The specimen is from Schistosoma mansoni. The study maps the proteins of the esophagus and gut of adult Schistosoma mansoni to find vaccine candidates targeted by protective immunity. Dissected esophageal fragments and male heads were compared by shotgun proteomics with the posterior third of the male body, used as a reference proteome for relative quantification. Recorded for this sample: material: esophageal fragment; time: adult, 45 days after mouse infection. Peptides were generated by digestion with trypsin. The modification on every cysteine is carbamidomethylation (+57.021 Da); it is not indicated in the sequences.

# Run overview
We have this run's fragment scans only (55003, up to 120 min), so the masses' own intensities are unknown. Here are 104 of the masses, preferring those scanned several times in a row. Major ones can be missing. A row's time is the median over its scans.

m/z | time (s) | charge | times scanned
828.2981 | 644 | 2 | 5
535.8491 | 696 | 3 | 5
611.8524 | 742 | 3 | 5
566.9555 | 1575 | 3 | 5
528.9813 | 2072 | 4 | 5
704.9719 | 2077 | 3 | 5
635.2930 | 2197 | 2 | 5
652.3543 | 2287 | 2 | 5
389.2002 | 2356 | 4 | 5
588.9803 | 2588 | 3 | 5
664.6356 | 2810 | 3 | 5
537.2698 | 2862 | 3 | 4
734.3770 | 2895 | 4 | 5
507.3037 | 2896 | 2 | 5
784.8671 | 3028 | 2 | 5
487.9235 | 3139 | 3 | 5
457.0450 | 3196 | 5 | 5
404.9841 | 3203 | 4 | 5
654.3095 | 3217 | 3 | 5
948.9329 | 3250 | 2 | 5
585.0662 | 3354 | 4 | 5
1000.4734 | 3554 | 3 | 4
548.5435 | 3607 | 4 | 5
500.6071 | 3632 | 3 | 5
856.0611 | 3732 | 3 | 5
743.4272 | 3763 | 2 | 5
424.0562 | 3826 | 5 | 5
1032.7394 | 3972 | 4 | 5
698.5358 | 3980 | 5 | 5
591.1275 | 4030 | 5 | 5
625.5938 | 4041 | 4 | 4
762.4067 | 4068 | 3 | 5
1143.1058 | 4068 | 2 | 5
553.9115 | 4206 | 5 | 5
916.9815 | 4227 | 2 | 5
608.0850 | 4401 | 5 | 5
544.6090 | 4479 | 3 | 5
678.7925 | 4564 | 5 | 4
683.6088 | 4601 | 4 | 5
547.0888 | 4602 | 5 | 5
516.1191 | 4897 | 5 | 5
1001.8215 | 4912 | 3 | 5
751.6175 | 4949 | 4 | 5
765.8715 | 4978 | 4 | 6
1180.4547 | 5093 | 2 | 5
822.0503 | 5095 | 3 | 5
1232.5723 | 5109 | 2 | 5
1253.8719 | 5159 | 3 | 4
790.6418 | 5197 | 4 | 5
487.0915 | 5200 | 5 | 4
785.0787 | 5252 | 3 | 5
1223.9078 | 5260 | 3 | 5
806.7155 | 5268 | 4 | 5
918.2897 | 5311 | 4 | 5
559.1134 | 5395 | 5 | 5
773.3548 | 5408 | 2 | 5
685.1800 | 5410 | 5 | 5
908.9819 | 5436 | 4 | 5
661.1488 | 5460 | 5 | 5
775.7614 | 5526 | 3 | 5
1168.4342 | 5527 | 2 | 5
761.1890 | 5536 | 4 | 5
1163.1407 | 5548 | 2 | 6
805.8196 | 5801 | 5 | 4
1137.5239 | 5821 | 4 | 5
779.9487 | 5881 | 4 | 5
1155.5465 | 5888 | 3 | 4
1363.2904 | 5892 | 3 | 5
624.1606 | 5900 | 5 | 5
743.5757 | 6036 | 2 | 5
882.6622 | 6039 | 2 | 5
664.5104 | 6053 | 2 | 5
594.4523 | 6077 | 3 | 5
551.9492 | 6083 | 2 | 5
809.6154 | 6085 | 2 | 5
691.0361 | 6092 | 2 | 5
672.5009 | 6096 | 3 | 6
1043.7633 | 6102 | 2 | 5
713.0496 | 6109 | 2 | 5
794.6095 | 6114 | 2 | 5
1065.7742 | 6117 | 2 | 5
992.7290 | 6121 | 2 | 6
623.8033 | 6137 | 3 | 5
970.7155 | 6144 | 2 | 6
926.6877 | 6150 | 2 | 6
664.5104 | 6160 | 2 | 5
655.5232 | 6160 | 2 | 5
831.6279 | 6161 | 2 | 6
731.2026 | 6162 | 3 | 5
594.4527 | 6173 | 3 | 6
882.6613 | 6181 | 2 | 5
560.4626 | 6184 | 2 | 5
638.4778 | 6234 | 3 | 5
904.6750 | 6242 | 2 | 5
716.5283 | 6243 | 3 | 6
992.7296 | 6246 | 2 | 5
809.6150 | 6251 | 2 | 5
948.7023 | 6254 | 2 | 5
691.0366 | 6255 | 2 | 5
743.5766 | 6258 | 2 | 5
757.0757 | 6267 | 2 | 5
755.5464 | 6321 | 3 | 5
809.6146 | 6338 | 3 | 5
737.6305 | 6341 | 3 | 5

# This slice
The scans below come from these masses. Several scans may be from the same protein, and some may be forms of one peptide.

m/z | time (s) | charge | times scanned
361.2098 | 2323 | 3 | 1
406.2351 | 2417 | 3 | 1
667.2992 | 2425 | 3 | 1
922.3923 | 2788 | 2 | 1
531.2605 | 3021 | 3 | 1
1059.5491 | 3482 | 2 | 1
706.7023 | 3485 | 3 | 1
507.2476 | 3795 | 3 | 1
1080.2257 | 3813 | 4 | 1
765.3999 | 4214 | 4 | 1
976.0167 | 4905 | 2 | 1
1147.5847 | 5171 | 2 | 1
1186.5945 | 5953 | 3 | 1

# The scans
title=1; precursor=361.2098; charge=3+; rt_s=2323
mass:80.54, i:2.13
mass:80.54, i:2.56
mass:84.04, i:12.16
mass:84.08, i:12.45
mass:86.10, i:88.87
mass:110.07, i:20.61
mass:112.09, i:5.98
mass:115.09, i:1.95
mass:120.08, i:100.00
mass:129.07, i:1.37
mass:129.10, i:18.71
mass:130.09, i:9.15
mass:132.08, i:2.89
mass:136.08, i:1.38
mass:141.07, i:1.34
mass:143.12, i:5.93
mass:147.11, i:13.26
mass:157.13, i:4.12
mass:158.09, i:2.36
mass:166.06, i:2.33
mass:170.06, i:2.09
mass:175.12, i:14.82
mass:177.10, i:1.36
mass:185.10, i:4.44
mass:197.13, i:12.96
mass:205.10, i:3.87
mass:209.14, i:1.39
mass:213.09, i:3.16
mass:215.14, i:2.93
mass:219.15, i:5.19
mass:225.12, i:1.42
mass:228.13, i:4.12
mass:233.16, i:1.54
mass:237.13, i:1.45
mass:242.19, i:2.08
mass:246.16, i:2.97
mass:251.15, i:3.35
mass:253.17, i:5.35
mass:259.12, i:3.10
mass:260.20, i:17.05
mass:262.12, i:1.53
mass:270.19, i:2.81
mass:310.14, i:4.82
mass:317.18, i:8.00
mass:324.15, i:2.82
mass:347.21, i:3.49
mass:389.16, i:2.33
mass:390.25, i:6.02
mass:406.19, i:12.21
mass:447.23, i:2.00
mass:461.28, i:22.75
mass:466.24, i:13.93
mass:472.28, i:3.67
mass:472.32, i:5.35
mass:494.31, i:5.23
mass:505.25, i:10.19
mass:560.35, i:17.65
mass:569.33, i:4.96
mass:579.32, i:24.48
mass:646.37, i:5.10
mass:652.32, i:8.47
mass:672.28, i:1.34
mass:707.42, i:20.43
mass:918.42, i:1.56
Explained peaks: 175.12 [y1] | 390.25 [y3] | 461.28 [y4] | 560.35 [y5] | 707.42 [y6] | 205.10 [b2] | 262.12 [b3] | 158.09 [y1-17] | 177.10 [a2] | 228.13 [int(GGI)] | 84.08 [Imm-K-17] | 86.10 [Imm-L/I] | 112.09 [Imm-R-17] | 120.08 [Imm-F]
Top candidate: FGGIFVASKR
Certainty: very high
Next best: n/a
Probable second peptide in the scan: TWHVEHFVCAR [z=4] - 246.16 [y2] | 406.19 [y3] | 505.25 [y4] | 652.32 [y5] | 918.42 [y7]

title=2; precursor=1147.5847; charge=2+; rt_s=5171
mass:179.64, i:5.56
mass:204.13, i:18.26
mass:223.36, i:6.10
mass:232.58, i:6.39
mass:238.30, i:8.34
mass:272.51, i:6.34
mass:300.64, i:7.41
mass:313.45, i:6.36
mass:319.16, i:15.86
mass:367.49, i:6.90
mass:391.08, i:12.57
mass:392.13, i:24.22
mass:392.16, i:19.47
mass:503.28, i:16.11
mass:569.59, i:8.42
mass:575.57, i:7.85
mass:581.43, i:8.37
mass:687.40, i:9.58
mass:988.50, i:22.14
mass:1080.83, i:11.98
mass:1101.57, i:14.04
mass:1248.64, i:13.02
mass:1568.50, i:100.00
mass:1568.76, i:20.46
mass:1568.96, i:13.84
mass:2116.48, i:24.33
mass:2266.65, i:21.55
Explained peaks: 204.13 [y2] | 319.16 [y3] | 503.28 [y5] | 687.40 [y7] | 988.50 [y10] | 1101.57 [y11] | 1248.64 [y12]
Top candidate: LGTGLDDLNFFIGDEALALDGK
Certainty: high
Next best: n/a

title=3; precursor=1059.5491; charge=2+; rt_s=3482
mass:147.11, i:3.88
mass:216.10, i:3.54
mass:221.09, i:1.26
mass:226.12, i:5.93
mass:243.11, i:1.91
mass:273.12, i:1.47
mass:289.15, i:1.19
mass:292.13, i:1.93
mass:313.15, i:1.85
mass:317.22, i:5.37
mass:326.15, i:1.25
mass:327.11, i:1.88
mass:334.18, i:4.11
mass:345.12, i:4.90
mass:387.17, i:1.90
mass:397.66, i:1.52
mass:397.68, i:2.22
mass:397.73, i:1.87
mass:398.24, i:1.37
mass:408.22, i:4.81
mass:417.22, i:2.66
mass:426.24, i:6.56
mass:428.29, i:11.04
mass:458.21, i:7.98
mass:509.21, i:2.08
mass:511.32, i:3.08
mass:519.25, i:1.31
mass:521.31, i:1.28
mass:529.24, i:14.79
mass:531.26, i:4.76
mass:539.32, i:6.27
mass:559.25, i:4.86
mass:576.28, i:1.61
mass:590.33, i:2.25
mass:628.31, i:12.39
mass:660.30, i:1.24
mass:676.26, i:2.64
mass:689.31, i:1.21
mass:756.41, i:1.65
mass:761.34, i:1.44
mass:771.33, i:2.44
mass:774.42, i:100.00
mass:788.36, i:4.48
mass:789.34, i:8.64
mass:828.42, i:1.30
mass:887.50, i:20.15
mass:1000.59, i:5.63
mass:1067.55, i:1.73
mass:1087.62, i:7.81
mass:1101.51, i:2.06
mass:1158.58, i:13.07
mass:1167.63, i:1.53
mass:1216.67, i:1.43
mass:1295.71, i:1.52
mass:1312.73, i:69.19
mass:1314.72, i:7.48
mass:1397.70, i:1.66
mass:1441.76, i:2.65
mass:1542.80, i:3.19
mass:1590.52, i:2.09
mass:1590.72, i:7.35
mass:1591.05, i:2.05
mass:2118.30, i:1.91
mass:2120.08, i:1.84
Explained peaks: 147.11 [y1] | 317.22 [y3] | 590.33 [y5] | 774.42 [y7] | 887.50 [y8] | 1000.59 [y9] | 1087.62 [y10] | 1312.73 [y12] | 1441.76 [y13] | 334.18 [b3] | 576.28 [b6] | 756.41 [y7-18] | 1295.71 [y12-17] | 559.25 [b6-17] | 660.30 [b7-17] | 788.36 [b8-18] | 789.34 [b8-17] | 216.10 [int(NT)] | 221.09 [int(GY)] | 226.12 [int(PQ)] | 243.11 [int(AGN)] | 273.12 [int(GNT)] | 292.13 [int(GYA)] | 313.15 [int(PQS)] | 327.11 [int(PSC-18)] | 345.12 [int(PSC)] | 426.24 [int(PQSI)] | 458.21 [int(IPSC)] | 529.24 [int(PSCIA)] | 539.32 [int(PQSII)] | 628.31 [int(PSCIAV)]
Top candidate: IGYAGNTEPQSIIPSCIAVK
Certainty: very high
Next best: n/a

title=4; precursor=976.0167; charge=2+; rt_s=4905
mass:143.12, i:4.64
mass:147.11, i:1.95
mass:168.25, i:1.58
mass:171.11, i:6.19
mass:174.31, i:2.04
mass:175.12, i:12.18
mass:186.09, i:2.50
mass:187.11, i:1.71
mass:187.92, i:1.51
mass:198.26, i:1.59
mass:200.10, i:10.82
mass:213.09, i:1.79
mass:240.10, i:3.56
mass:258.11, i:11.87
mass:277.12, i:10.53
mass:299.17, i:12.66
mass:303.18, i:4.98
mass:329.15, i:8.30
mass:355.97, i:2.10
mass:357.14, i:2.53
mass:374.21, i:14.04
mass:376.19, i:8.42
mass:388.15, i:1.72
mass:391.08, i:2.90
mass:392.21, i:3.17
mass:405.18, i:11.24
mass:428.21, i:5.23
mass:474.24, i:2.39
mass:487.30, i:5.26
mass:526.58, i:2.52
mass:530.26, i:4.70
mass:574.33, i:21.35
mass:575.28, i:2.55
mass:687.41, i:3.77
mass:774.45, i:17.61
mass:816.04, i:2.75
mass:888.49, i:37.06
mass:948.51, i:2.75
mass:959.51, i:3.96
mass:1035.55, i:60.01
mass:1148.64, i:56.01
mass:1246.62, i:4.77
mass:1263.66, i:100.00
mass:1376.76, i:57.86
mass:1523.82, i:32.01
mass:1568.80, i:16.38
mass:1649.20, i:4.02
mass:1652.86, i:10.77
Explained peaks: 175.12 [y1] | 303.18 [y2] | 374.21 [y3] | 487.30 [y4] | 574.33 [y5] | 687.41 [y6] | 774.45 [y7] | 888.49 [y8] | 1035.55 [y9] | 1148.64 [y10] | 1263.66 [y11] | 1376.76 [y12] | 1523.82 [y13] | 1652.86 [y14] | 171.11 [b2] | 299.17 [b3] | 428.21 [b4] | 575.28 [b5] | 143.12 [a2] | 200.10 [int(AQ)] | 240.10 [int(QE-18)] | 258.11 [int(QE)] | 277.12 [int(EF)] | 329.15 [int(AQE)] | 376.19 [int(FID)] | 405.18 [int(QEF)]
Top candidate: VAQEFIDLFNSISLAQR
Certainty: very high
Next best: n/a

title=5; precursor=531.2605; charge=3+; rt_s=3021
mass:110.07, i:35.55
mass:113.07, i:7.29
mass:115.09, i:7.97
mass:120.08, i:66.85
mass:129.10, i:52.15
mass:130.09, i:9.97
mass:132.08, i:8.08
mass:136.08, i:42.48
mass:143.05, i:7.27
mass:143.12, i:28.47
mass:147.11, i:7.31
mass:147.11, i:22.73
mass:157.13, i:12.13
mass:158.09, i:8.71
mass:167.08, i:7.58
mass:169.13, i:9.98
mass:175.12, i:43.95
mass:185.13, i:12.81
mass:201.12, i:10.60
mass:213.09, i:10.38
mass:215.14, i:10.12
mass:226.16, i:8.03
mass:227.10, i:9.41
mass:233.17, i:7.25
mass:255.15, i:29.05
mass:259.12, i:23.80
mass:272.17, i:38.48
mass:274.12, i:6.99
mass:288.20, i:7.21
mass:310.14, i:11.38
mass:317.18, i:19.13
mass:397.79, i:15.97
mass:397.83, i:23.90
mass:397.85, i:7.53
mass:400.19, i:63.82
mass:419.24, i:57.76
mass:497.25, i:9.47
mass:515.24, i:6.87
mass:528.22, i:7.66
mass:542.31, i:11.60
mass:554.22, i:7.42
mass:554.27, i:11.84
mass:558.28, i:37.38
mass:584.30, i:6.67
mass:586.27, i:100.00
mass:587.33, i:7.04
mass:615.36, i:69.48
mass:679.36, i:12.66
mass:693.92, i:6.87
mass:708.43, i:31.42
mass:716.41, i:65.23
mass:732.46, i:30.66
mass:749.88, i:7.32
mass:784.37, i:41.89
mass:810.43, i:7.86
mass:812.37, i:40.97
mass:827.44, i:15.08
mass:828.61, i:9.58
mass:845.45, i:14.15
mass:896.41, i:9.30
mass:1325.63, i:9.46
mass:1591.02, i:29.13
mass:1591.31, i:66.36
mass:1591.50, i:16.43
Explained peaks: 175.12 [y1] | 272.17 [y2] | 419.24 [y3] | 679.36 [y5] | 400.19 [b4] | 586.27 [b5] | 812.37 [b7] | 158.09 [y1-17] | 255.15 [y2-17] | 615.36 [y5-64] | 716.41 [y6-64] | 845.45 [y7-64] | 558.28 [a5] | 784.37 [a7] | 515.24 [int(GRDW)] | 120.08 [Imm-F]
Top candidate: AGRDWPETM[Oxidation]LFPR
Certainty: very high
Next best: n/a

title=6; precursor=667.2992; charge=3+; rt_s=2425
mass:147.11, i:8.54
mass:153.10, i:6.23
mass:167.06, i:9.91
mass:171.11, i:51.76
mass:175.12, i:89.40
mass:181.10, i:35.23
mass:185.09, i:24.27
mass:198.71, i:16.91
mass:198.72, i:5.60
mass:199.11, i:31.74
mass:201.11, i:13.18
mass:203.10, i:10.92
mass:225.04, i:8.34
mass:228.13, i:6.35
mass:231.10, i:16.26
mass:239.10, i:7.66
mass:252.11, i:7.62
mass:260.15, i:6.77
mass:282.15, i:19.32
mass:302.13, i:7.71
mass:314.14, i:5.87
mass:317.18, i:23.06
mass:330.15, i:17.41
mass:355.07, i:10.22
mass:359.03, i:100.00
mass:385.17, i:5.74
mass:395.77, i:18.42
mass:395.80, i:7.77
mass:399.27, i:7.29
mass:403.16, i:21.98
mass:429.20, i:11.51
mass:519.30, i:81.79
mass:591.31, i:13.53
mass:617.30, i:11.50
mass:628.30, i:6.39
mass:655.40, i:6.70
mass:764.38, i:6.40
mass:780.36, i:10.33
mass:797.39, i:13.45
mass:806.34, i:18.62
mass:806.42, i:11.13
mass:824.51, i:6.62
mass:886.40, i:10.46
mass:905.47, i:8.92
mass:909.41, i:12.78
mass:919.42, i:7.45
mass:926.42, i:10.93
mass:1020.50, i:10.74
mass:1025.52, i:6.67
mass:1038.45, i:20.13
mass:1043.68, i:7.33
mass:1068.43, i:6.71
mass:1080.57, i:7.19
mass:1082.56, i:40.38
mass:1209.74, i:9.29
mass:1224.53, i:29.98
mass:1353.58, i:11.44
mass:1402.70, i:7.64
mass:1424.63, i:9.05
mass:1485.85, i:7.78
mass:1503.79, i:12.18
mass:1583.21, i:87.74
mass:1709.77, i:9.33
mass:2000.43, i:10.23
Explained peaks: 175.12 [y1] | 519.30 [y4] | 260.15 [y4^2] | 797.39 [y6] | 886.40 [y14^2] | 330.15 [b3] | 617.30 [y5-17] | 780.36 [y6-17] | 909.41 [y7-17] | 1038.45 [y8-17] | 1224.53 [y9-17] | 201.11 [a2] | 302.13 [int(TEA)] | 429.20 [int(PTTE)]
Top candidate: MPTTEAQWEEYDSTRR
Certainty: high
Next best: n/a

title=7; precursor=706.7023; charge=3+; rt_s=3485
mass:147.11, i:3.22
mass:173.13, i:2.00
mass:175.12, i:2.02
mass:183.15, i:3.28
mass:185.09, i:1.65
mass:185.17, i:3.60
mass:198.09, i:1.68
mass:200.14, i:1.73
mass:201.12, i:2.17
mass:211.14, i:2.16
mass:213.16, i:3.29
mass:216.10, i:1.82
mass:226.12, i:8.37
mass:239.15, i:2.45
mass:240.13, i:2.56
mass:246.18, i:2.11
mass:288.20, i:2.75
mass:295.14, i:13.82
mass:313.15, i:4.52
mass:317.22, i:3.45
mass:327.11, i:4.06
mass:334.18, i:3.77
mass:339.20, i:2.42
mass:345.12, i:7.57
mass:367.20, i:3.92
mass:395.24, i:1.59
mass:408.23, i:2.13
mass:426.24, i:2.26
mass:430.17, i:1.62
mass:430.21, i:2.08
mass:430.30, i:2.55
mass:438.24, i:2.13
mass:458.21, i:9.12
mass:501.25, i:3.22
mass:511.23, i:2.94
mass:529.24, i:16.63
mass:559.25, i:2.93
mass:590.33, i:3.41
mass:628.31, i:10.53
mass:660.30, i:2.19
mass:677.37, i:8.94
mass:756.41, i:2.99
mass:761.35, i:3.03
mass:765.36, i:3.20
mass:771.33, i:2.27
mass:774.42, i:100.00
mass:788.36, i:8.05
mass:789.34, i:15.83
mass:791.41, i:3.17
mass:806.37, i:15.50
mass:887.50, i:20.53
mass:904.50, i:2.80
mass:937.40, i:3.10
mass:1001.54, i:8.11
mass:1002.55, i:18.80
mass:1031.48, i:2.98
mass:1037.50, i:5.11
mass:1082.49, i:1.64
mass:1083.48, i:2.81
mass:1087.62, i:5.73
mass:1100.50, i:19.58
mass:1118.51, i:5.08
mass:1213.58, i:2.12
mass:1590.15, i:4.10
The same neutral mass as scan 3, in a different charge state and at about the same time. Recurring here: scan 3's b3, y1, y3, y5, y7, y8 and y10.
Explained peaks: 147.11 [y1] | 246.18 [y2] | 317.22 [y3] | 430.30 [y4] | 590.33 [y5] | 677.37 [y6] | 774.42 [y7] | 887.50 [y8] | 1087.62 [y10] | 334.18 [b3] | 806.37 [b8] | 1031.48 [b10] | 1118.51 [b11] | 756.41 [y7-18] | 559.25 [b6-17] | 660.30 [b7-17] | 788.36 [b8-18] | 789.34 [b8-17] | 1100.50 [b11-18] | 1213.58 [b12-18] | 173.13 [int(SI-28)] | 183.15 [int(IP-28)] | 185.09 [int(PS)] | 198.09 [int(NT-18)] | 201.12 [int(SI)] | 211.14 [int(IP)] | 216.10 [int(NT)] | 295.14 [int(PQS-18)] | 313.15 [int(PQS)] | 327.11 [int(PSC-18)] | 345.12 [int(PSC)] | 426.24 [int(PQSI)] | 458.21 [int(IPSC)] | 529.24 [int(PSCIA)] | 628.31 [int(PSCIAV)]
Top candidate: IGYAGNTEPQSIIPSCIAVK
Certainty: very high
Next best: n/a
Probable second peptide in the scan: QPIRDGDGDSQYIYHEIAPIQKPLCTLEIR [z=5] - 175.12 [y1] | 226.12 [b2] | 288.20 [y2] | 339.20 [b3] | 791.41 [y6] | 904.50 [y7] | 1001.54 [y8]

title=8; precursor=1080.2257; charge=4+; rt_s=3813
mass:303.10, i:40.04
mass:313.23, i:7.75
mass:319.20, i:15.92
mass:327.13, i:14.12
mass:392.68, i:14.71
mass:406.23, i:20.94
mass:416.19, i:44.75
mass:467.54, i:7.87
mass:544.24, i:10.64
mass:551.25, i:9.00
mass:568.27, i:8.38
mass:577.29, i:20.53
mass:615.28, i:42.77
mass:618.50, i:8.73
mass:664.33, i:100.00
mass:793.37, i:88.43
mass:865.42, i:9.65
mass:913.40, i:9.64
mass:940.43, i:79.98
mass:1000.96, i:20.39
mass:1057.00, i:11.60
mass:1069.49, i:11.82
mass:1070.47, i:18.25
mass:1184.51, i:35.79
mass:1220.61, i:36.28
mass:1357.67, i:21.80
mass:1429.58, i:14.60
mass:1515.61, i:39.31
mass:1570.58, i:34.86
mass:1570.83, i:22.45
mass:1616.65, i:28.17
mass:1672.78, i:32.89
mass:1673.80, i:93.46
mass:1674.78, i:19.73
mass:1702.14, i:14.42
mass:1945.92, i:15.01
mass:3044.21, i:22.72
Explained peaks: no ion series assigned
Top candidate: none found

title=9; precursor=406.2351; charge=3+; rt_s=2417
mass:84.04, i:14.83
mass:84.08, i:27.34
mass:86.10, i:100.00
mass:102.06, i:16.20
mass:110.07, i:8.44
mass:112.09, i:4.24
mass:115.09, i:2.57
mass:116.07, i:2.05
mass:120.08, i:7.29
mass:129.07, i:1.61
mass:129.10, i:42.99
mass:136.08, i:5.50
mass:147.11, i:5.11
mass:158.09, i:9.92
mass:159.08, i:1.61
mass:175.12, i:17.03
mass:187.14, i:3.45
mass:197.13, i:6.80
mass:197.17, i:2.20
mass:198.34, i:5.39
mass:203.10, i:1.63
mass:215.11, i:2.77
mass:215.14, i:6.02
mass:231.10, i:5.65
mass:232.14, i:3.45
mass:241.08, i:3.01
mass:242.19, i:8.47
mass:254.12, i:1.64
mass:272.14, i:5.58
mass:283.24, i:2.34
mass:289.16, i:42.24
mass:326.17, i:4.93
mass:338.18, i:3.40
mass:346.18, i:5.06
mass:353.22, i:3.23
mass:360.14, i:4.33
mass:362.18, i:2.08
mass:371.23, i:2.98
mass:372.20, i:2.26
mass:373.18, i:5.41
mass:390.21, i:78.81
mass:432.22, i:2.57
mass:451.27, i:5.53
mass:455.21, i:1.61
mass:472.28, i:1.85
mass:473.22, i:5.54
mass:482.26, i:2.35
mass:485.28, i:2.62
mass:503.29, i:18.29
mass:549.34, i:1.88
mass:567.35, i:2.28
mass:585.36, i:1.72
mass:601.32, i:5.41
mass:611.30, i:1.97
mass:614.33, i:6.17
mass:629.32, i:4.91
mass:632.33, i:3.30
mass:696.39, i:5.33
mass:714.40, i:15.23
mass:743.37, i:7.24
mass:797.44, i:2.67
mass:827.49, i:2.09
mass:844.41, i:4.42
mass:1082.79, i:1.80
Explained peaks: 175.12 [y1] | 232.14 [y2] | 289.16 [y3] | 390.21 [y4] | 503.29 [y5] | 632.33 [y6] | 242.19 [b2] | 585.36 [b5] | 714.40 [b6] | 827.49 [b7] | 158.09 [y1-17] | 215.11 [y2-17] | 272.14 [y3-17] | 372.20 [y4-18] | 373.18 [y4-17] | 485.28 [y5-18] | 614.33 [y6-18] | 743.37 [y7-18] | 844.41 [y8-18] | 567.35 [b5-18] | 696.39 [b6-18] | 159.08 [int(TG)] | 187.14 [int(LT-28)] | 197.13 [int(LT-18)] | 203.10 [int(TE-28)] | 215.14 [int(LT)] | 231.10 [int(TE)] | 360.14 [int(TEE)] | 472.28 [int(KLTE)] | 473.22 [int(LTEE)] | 84.04 [Imm-E-18] | 84.08 [Imm-K-17] | 86.10 [Imm-L/I] | 102.06 [Imm-E] | 112.09 [Imm-R-17]
Top candidate: LKLTEELTGGR
Certainty: very high
Next best: n/a

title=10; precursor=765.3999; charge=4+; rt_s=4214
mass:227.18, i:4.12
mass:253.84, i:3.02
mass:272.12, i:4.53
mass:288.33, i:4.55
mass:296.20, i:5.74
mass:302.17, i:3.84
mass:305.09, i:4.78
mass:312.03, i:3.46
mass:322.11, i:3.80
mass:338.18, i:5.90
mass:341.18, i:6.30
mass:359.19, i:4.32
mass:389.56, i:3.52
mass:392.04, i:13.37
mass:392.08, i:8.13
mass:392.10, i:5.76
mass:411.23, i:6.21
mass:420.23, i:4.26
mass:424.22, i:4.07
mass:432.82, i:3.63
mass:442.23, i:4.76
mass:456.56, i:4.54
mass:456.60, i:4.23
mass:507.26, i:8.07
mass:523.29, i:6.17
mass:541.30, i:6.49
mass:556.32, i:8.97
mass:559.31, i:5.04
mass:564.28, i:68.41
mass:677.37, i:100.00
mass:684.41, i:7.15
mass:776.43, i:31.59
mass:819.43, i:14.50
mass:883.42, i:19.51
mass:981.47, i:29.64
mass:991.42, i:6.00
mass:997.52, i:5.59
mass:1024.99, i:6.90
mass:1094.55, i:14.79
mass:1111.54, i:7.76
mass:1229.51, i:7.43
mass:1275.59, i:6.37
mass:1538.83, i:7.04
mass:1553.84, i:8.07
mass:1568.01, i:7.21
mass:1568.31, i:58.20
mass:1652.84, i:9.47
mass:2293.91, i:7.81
Explained peaks: 420.23 [y3] | 507.26 [y4] | 564.28 [y5] | 677.37 [y6] | 776.43 [y7] | 1111.54 [y10] | 302.17 [b3] | 359.19 [b4] | 559.31 [b6] | 1652.84 [b17] | 341.18 [b4-18] | 442.23 [b5-18] | 541.30 [b6-18] | 272.12 [int(DGV)] | 296.20 [int(PVV)] | 305.09 [int(GSC)] | 338.18 [int(VTH)] | 411.23 [int(PVVD)]
Top candidate: SLTGTVIDSGDGVTHVIPVVDGYVIGSCIK
Certainty: high
Next best: n/a

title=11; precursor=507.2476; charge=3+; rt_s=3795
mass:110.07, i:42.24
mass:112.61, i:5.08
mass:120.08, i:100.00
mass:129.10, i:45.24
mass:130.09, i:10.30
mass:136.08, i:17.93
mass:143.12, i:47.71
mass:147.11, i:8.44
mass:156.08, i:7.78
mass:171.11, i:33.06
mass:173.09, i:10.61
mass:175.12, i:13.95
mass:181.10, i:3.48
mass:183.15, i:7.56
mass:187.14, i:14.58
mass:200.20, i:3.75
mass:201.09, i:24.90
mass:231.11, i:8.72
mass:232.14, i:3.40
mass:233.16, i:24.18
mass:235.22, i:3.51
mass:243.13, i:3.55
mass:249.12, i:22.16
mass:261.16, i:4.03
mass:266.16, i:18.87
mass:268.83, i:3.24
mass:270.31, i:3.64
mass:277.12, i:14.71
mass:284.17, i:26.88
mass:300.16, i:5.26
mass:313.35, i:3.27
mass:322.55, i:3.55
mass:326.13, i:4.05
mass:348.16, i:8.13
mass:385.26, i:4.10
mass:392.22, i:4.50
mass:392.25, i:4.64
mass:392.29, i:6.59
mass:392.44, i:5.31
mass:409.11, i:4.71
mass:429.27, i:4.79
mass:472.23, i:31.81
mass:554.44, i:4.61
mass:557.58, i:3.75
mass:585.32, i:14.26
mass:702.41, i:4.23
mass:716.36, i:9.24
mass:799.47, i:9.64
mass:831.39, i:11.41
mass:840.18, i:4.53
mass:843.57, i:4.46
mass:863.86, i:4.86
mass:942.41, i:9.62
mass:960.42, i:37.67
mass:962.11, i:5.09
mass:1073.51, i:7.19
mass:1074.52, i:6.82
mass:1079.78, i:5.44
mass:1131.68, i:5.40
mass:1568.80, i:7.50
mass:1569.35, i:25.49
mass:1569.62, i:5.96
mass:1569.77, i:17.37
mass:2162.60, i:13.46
Explained peaks: 147.11 [y1] | 284.17 [y2] | 472.23 [y4] | 585.32 [y5] | 716.36 [y6] | 831.39 [y7] | 960.42 [y8] | 1073.51 [y9] | 171.11 [b2] | 300.16 [b3] | 129.10 [y1-18] | 130.09 [y1-17] | 266.16 [y2-18] | 942.41 [y8-18] | 143.12 [a2] | 173.09 [int(AE-28)] | 201.09 [int(AE)] | 233.16 [int(FI-28)] | 243.13 [int(IE)] | 249.12 [int(EF-28)] | 261.16 [int(FI)] | 277.12 [int(EF)] | 326.13 [int(GMH)] | 348.16 [int(AEF)] | 110.07 [Imm-H] | 120.08 [Imm-F]
Top candidate: VAEFIEDMIGMHK
Certainty: very high
Next best: n/a

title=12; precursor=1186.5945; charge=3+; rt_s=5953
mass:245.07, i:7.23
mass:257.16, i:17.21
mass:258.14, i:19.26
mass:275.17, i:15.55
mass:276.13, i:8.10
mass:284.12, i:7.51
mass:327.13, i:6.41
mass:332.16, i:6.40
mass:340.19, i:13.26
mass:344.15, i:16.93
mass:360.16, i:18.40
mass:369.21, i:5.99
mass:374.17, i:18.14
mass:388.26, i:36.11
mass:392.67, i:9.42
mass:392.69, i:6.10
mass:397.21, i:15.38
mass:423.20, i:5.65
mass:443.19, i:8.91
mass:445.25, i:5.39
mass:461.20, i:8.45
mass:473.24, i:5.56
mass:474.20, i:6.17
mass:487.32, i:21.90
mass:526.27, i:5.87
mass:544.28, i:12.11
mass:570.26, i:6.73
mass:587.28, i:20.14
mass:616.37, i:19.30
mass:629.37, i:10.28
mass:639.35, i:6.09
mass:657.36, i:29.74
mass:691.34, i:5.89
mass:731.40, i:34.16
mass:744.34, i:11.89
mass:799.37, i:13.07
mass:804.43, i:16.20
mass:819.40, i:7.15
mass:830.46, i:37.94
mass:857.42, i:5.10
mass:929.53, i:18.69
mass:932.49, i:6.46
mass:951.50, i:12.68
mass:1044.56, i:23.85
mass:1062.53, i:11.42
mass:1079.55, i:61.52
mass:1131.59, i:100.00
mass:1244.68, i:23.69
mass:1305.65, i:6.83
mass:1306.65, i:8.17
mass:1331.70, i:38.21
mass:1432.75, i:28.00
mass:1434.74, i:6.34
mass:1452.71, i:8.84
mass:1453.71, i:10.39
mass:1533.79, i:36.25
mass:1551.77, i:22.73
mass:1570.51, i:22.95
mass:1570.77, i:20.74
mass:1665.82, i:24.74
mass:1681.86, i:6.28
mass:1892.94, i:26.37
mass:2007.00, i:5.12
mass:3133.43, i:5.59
Explained peaks: 275.17 [y2] | 388.26 [y3] | 487.32 [y4] | 616.37 [y5] | 731.40 [y6] | 830.46 [y7] | 929.53 [y8] | 1044.56 [y9] | 1131.59 [y10] | 1244.68 [y11] | 1331.70 [y12] | 1432.75 [y13] | 1533.79 [y14] | 1892.94 [y17] | 2007.00 [y18] | 544.28 [b5] | 657.36 [b6] | 804.43 [b7] | 951.50 [b8] | 1079.55 [b9] | 1305.65 [b11] | 1452.71 [b12] | 1551.77 [b13] | 1665.82 [b14] | 257.16 [y2-18] | 258.14 [y2-17] | 526.27 [b5-18] | 639.35 [b6-18] | 1062.53 [b9-17] | 629.37 [a6] | 276.13 [int(FQ)] | 284.12 [int(GPE)] | 327.13 [int(NPD)] | 340.19 [int(PEI)] | 344.15 [int(VDE)] | 360.16 [int(PDF)] | 374.17 [int(PEF)] | 397.21 [int(LGPE)] | 423.20 [int(FFQ)] | 461.20 [int(PDFT)] | 473.24 [int(PEFV)] | 474.20 [int(NPDF)] | 587.28 [int(PEFVN)] | 1306.65 [b11 isotope] | 1453.71 [b12 isotope]
Top candidate: FLGPEIFFQPEFVNPDFTTSLSDVVDEVIQK
Certainty: very high
Next best: n/a

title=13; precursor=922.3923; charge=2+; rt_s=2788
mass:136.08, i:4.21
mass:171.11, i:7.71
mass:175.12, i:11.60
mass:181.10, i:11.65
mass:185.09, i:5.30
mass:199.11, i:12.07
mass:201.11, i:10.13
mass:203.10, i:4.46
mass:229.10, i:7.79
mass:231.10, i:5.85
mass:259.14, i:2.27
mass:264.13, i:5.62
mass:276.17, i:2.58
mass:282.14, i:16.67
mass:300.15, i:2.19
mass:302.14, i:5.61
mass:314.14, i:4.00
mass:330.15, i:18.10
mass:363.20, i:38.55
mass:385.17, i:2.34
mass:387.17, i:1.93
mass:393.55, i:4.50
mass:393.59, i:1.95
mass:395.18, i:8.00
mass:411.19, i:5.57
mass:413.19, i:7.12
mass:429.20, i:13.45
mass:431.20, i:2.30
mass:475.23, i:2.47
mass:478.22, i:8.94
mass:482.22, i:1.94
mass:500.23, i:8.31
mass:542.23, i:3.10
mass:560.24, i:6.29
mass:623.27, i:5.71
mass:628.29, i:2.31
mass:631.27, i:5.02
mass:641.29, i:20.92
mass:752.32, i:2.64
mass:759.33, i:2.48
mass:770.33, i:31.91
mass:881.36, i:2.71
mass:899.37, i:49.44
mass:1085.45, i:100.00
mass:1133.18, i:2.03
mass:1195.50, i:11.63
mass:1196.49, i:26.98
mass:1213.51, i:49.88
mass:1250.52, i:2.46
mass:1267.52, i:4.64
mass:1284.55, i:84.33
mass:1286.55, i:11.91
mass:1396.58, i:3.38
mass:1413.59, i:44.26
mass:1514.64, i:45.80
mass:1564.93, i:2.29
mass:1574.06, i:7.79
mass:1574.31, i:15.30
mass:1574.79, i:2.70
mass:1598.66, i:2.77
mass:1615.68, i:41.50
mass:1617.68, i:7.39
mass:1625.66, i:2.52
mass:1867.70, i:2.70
Relative to scan 6, this peptide measures about 156.11 Da lighter. Shared peaks include that scan's b3 and y1. Moved by the same mass: scan 6's y4 to 363.20 (y3 here), y6 to 641.29 (y5 here).
Explained peaks: 175.12 [y1] | 276.17 [y2] | 363.20 [y3] | 478.22 [y4] | 641.29 [y5] | 770.33 [y6] | 899.37 [y7] | 1085.45 [y8] | 1213.51 [y9] | 1284.55 [y10] | 1413.59 [y11] | 1514.64 [y12] | 1615.68 [y13] | 229.10 [b2] | 330.15 [b3] | 431.20 [b4] | 560.24 [b5] | 631.27 [b6] | 759.33 [b7] | 259.14 [y2-17] | 752.32 [y6-18] | 881.36 [y7-18] | 1195.50 [y9-18] | 1196.49 [y9-17] | 1267.52 [y10-17] | 1598.66 [y13-17] | 413.19 [b4-18] | 542.23 [b5-18] | 201.11 [a2] | 171.11 [int(PT-28)] | 181.10 [int(PT-18)] | 185.09 [int(TT-18)] | 199.11 [int(PT)] | 203.10 [int(TT)] | 231.10 [int(TE)] | 282.14 [int(PTT-18)] | 300.15 [int(PTT)] | 302.14 [int(TEA)] | 429.20 [int(PTTE)] | 500.23 [int(PTTEA)] | 628.29 [int(PTTEAQ)] | 136.08 [Imm-Y]
Top candidate: MPTTEAQWEEYDSTR
Certainty: very high
Next best: n/a

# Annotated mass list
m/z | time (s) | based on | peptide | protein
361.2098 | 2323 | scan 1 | FGGIFVASKR | inx
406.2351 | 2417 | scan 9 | LKLTEELTGGR | Prolyl oligopeptidase (S09 family) (A0A3Q0KVF2)
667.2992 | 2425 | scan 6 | MPTTEAQWEEYDSTRR | inx
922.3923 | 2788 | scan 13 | MPTTEAQWEEYDSTR | inx
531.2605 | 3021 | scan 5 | AGRDWPETM[Oxidation]LFPR | inx
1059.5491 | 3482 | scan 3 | IGYAGNTEPQSIIPSCIAVK | Prolyl oligopeptidase (S09 family) (A0A3Q0KVF2)
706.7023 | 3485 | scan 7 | IGYAGNTEPQSIIPSCIAVK | Prolyl oligopeptidase (S09 family) (A0A3Q0KVF2)
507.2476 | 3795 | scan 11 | VAEFIEDMIGMHK | inx
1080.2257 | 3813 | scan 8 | not assigned | -
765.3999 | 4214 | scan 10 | SLTGTVIDSGDGVTHVIPVVDGYVIGSCIK | Prolyl oligopeptidase (S09 family) (A0A3Q0KVF2)
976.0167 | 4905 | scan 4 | VAQEFIDLFNSISLAQR | inx
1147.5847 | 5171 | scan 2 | LGTGLDDLNFFIGDEALALDGK | Prolyl oligopeptidase (S09 family) (A0A3Q0KVF2)
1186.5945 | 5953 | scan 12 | FLGPEIFFQPEFVNPDFTTSLSDVVDEVIQK | Prolyl oligopeptidase (S09 family) (A0A3Q0KVF2)

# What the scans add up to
- Scans 1, 4, 5, 6, 11 and 13: 6 peptides of Innexin (inx, A0A3Q0KNK2). These scans cover residues 2-18, 88-103, 165-177, 194-203 and 284-296 of its 453 residues.
- Scans 2, 3, 7, 9, 10 and 12: 5 peptides of Prolyl oligopeptidase (S09 family) (A0A3Q0KVF2). These scans cover residues 19-38, 51-72, 165-194, 279-309 and 350-360 of its 421 residues.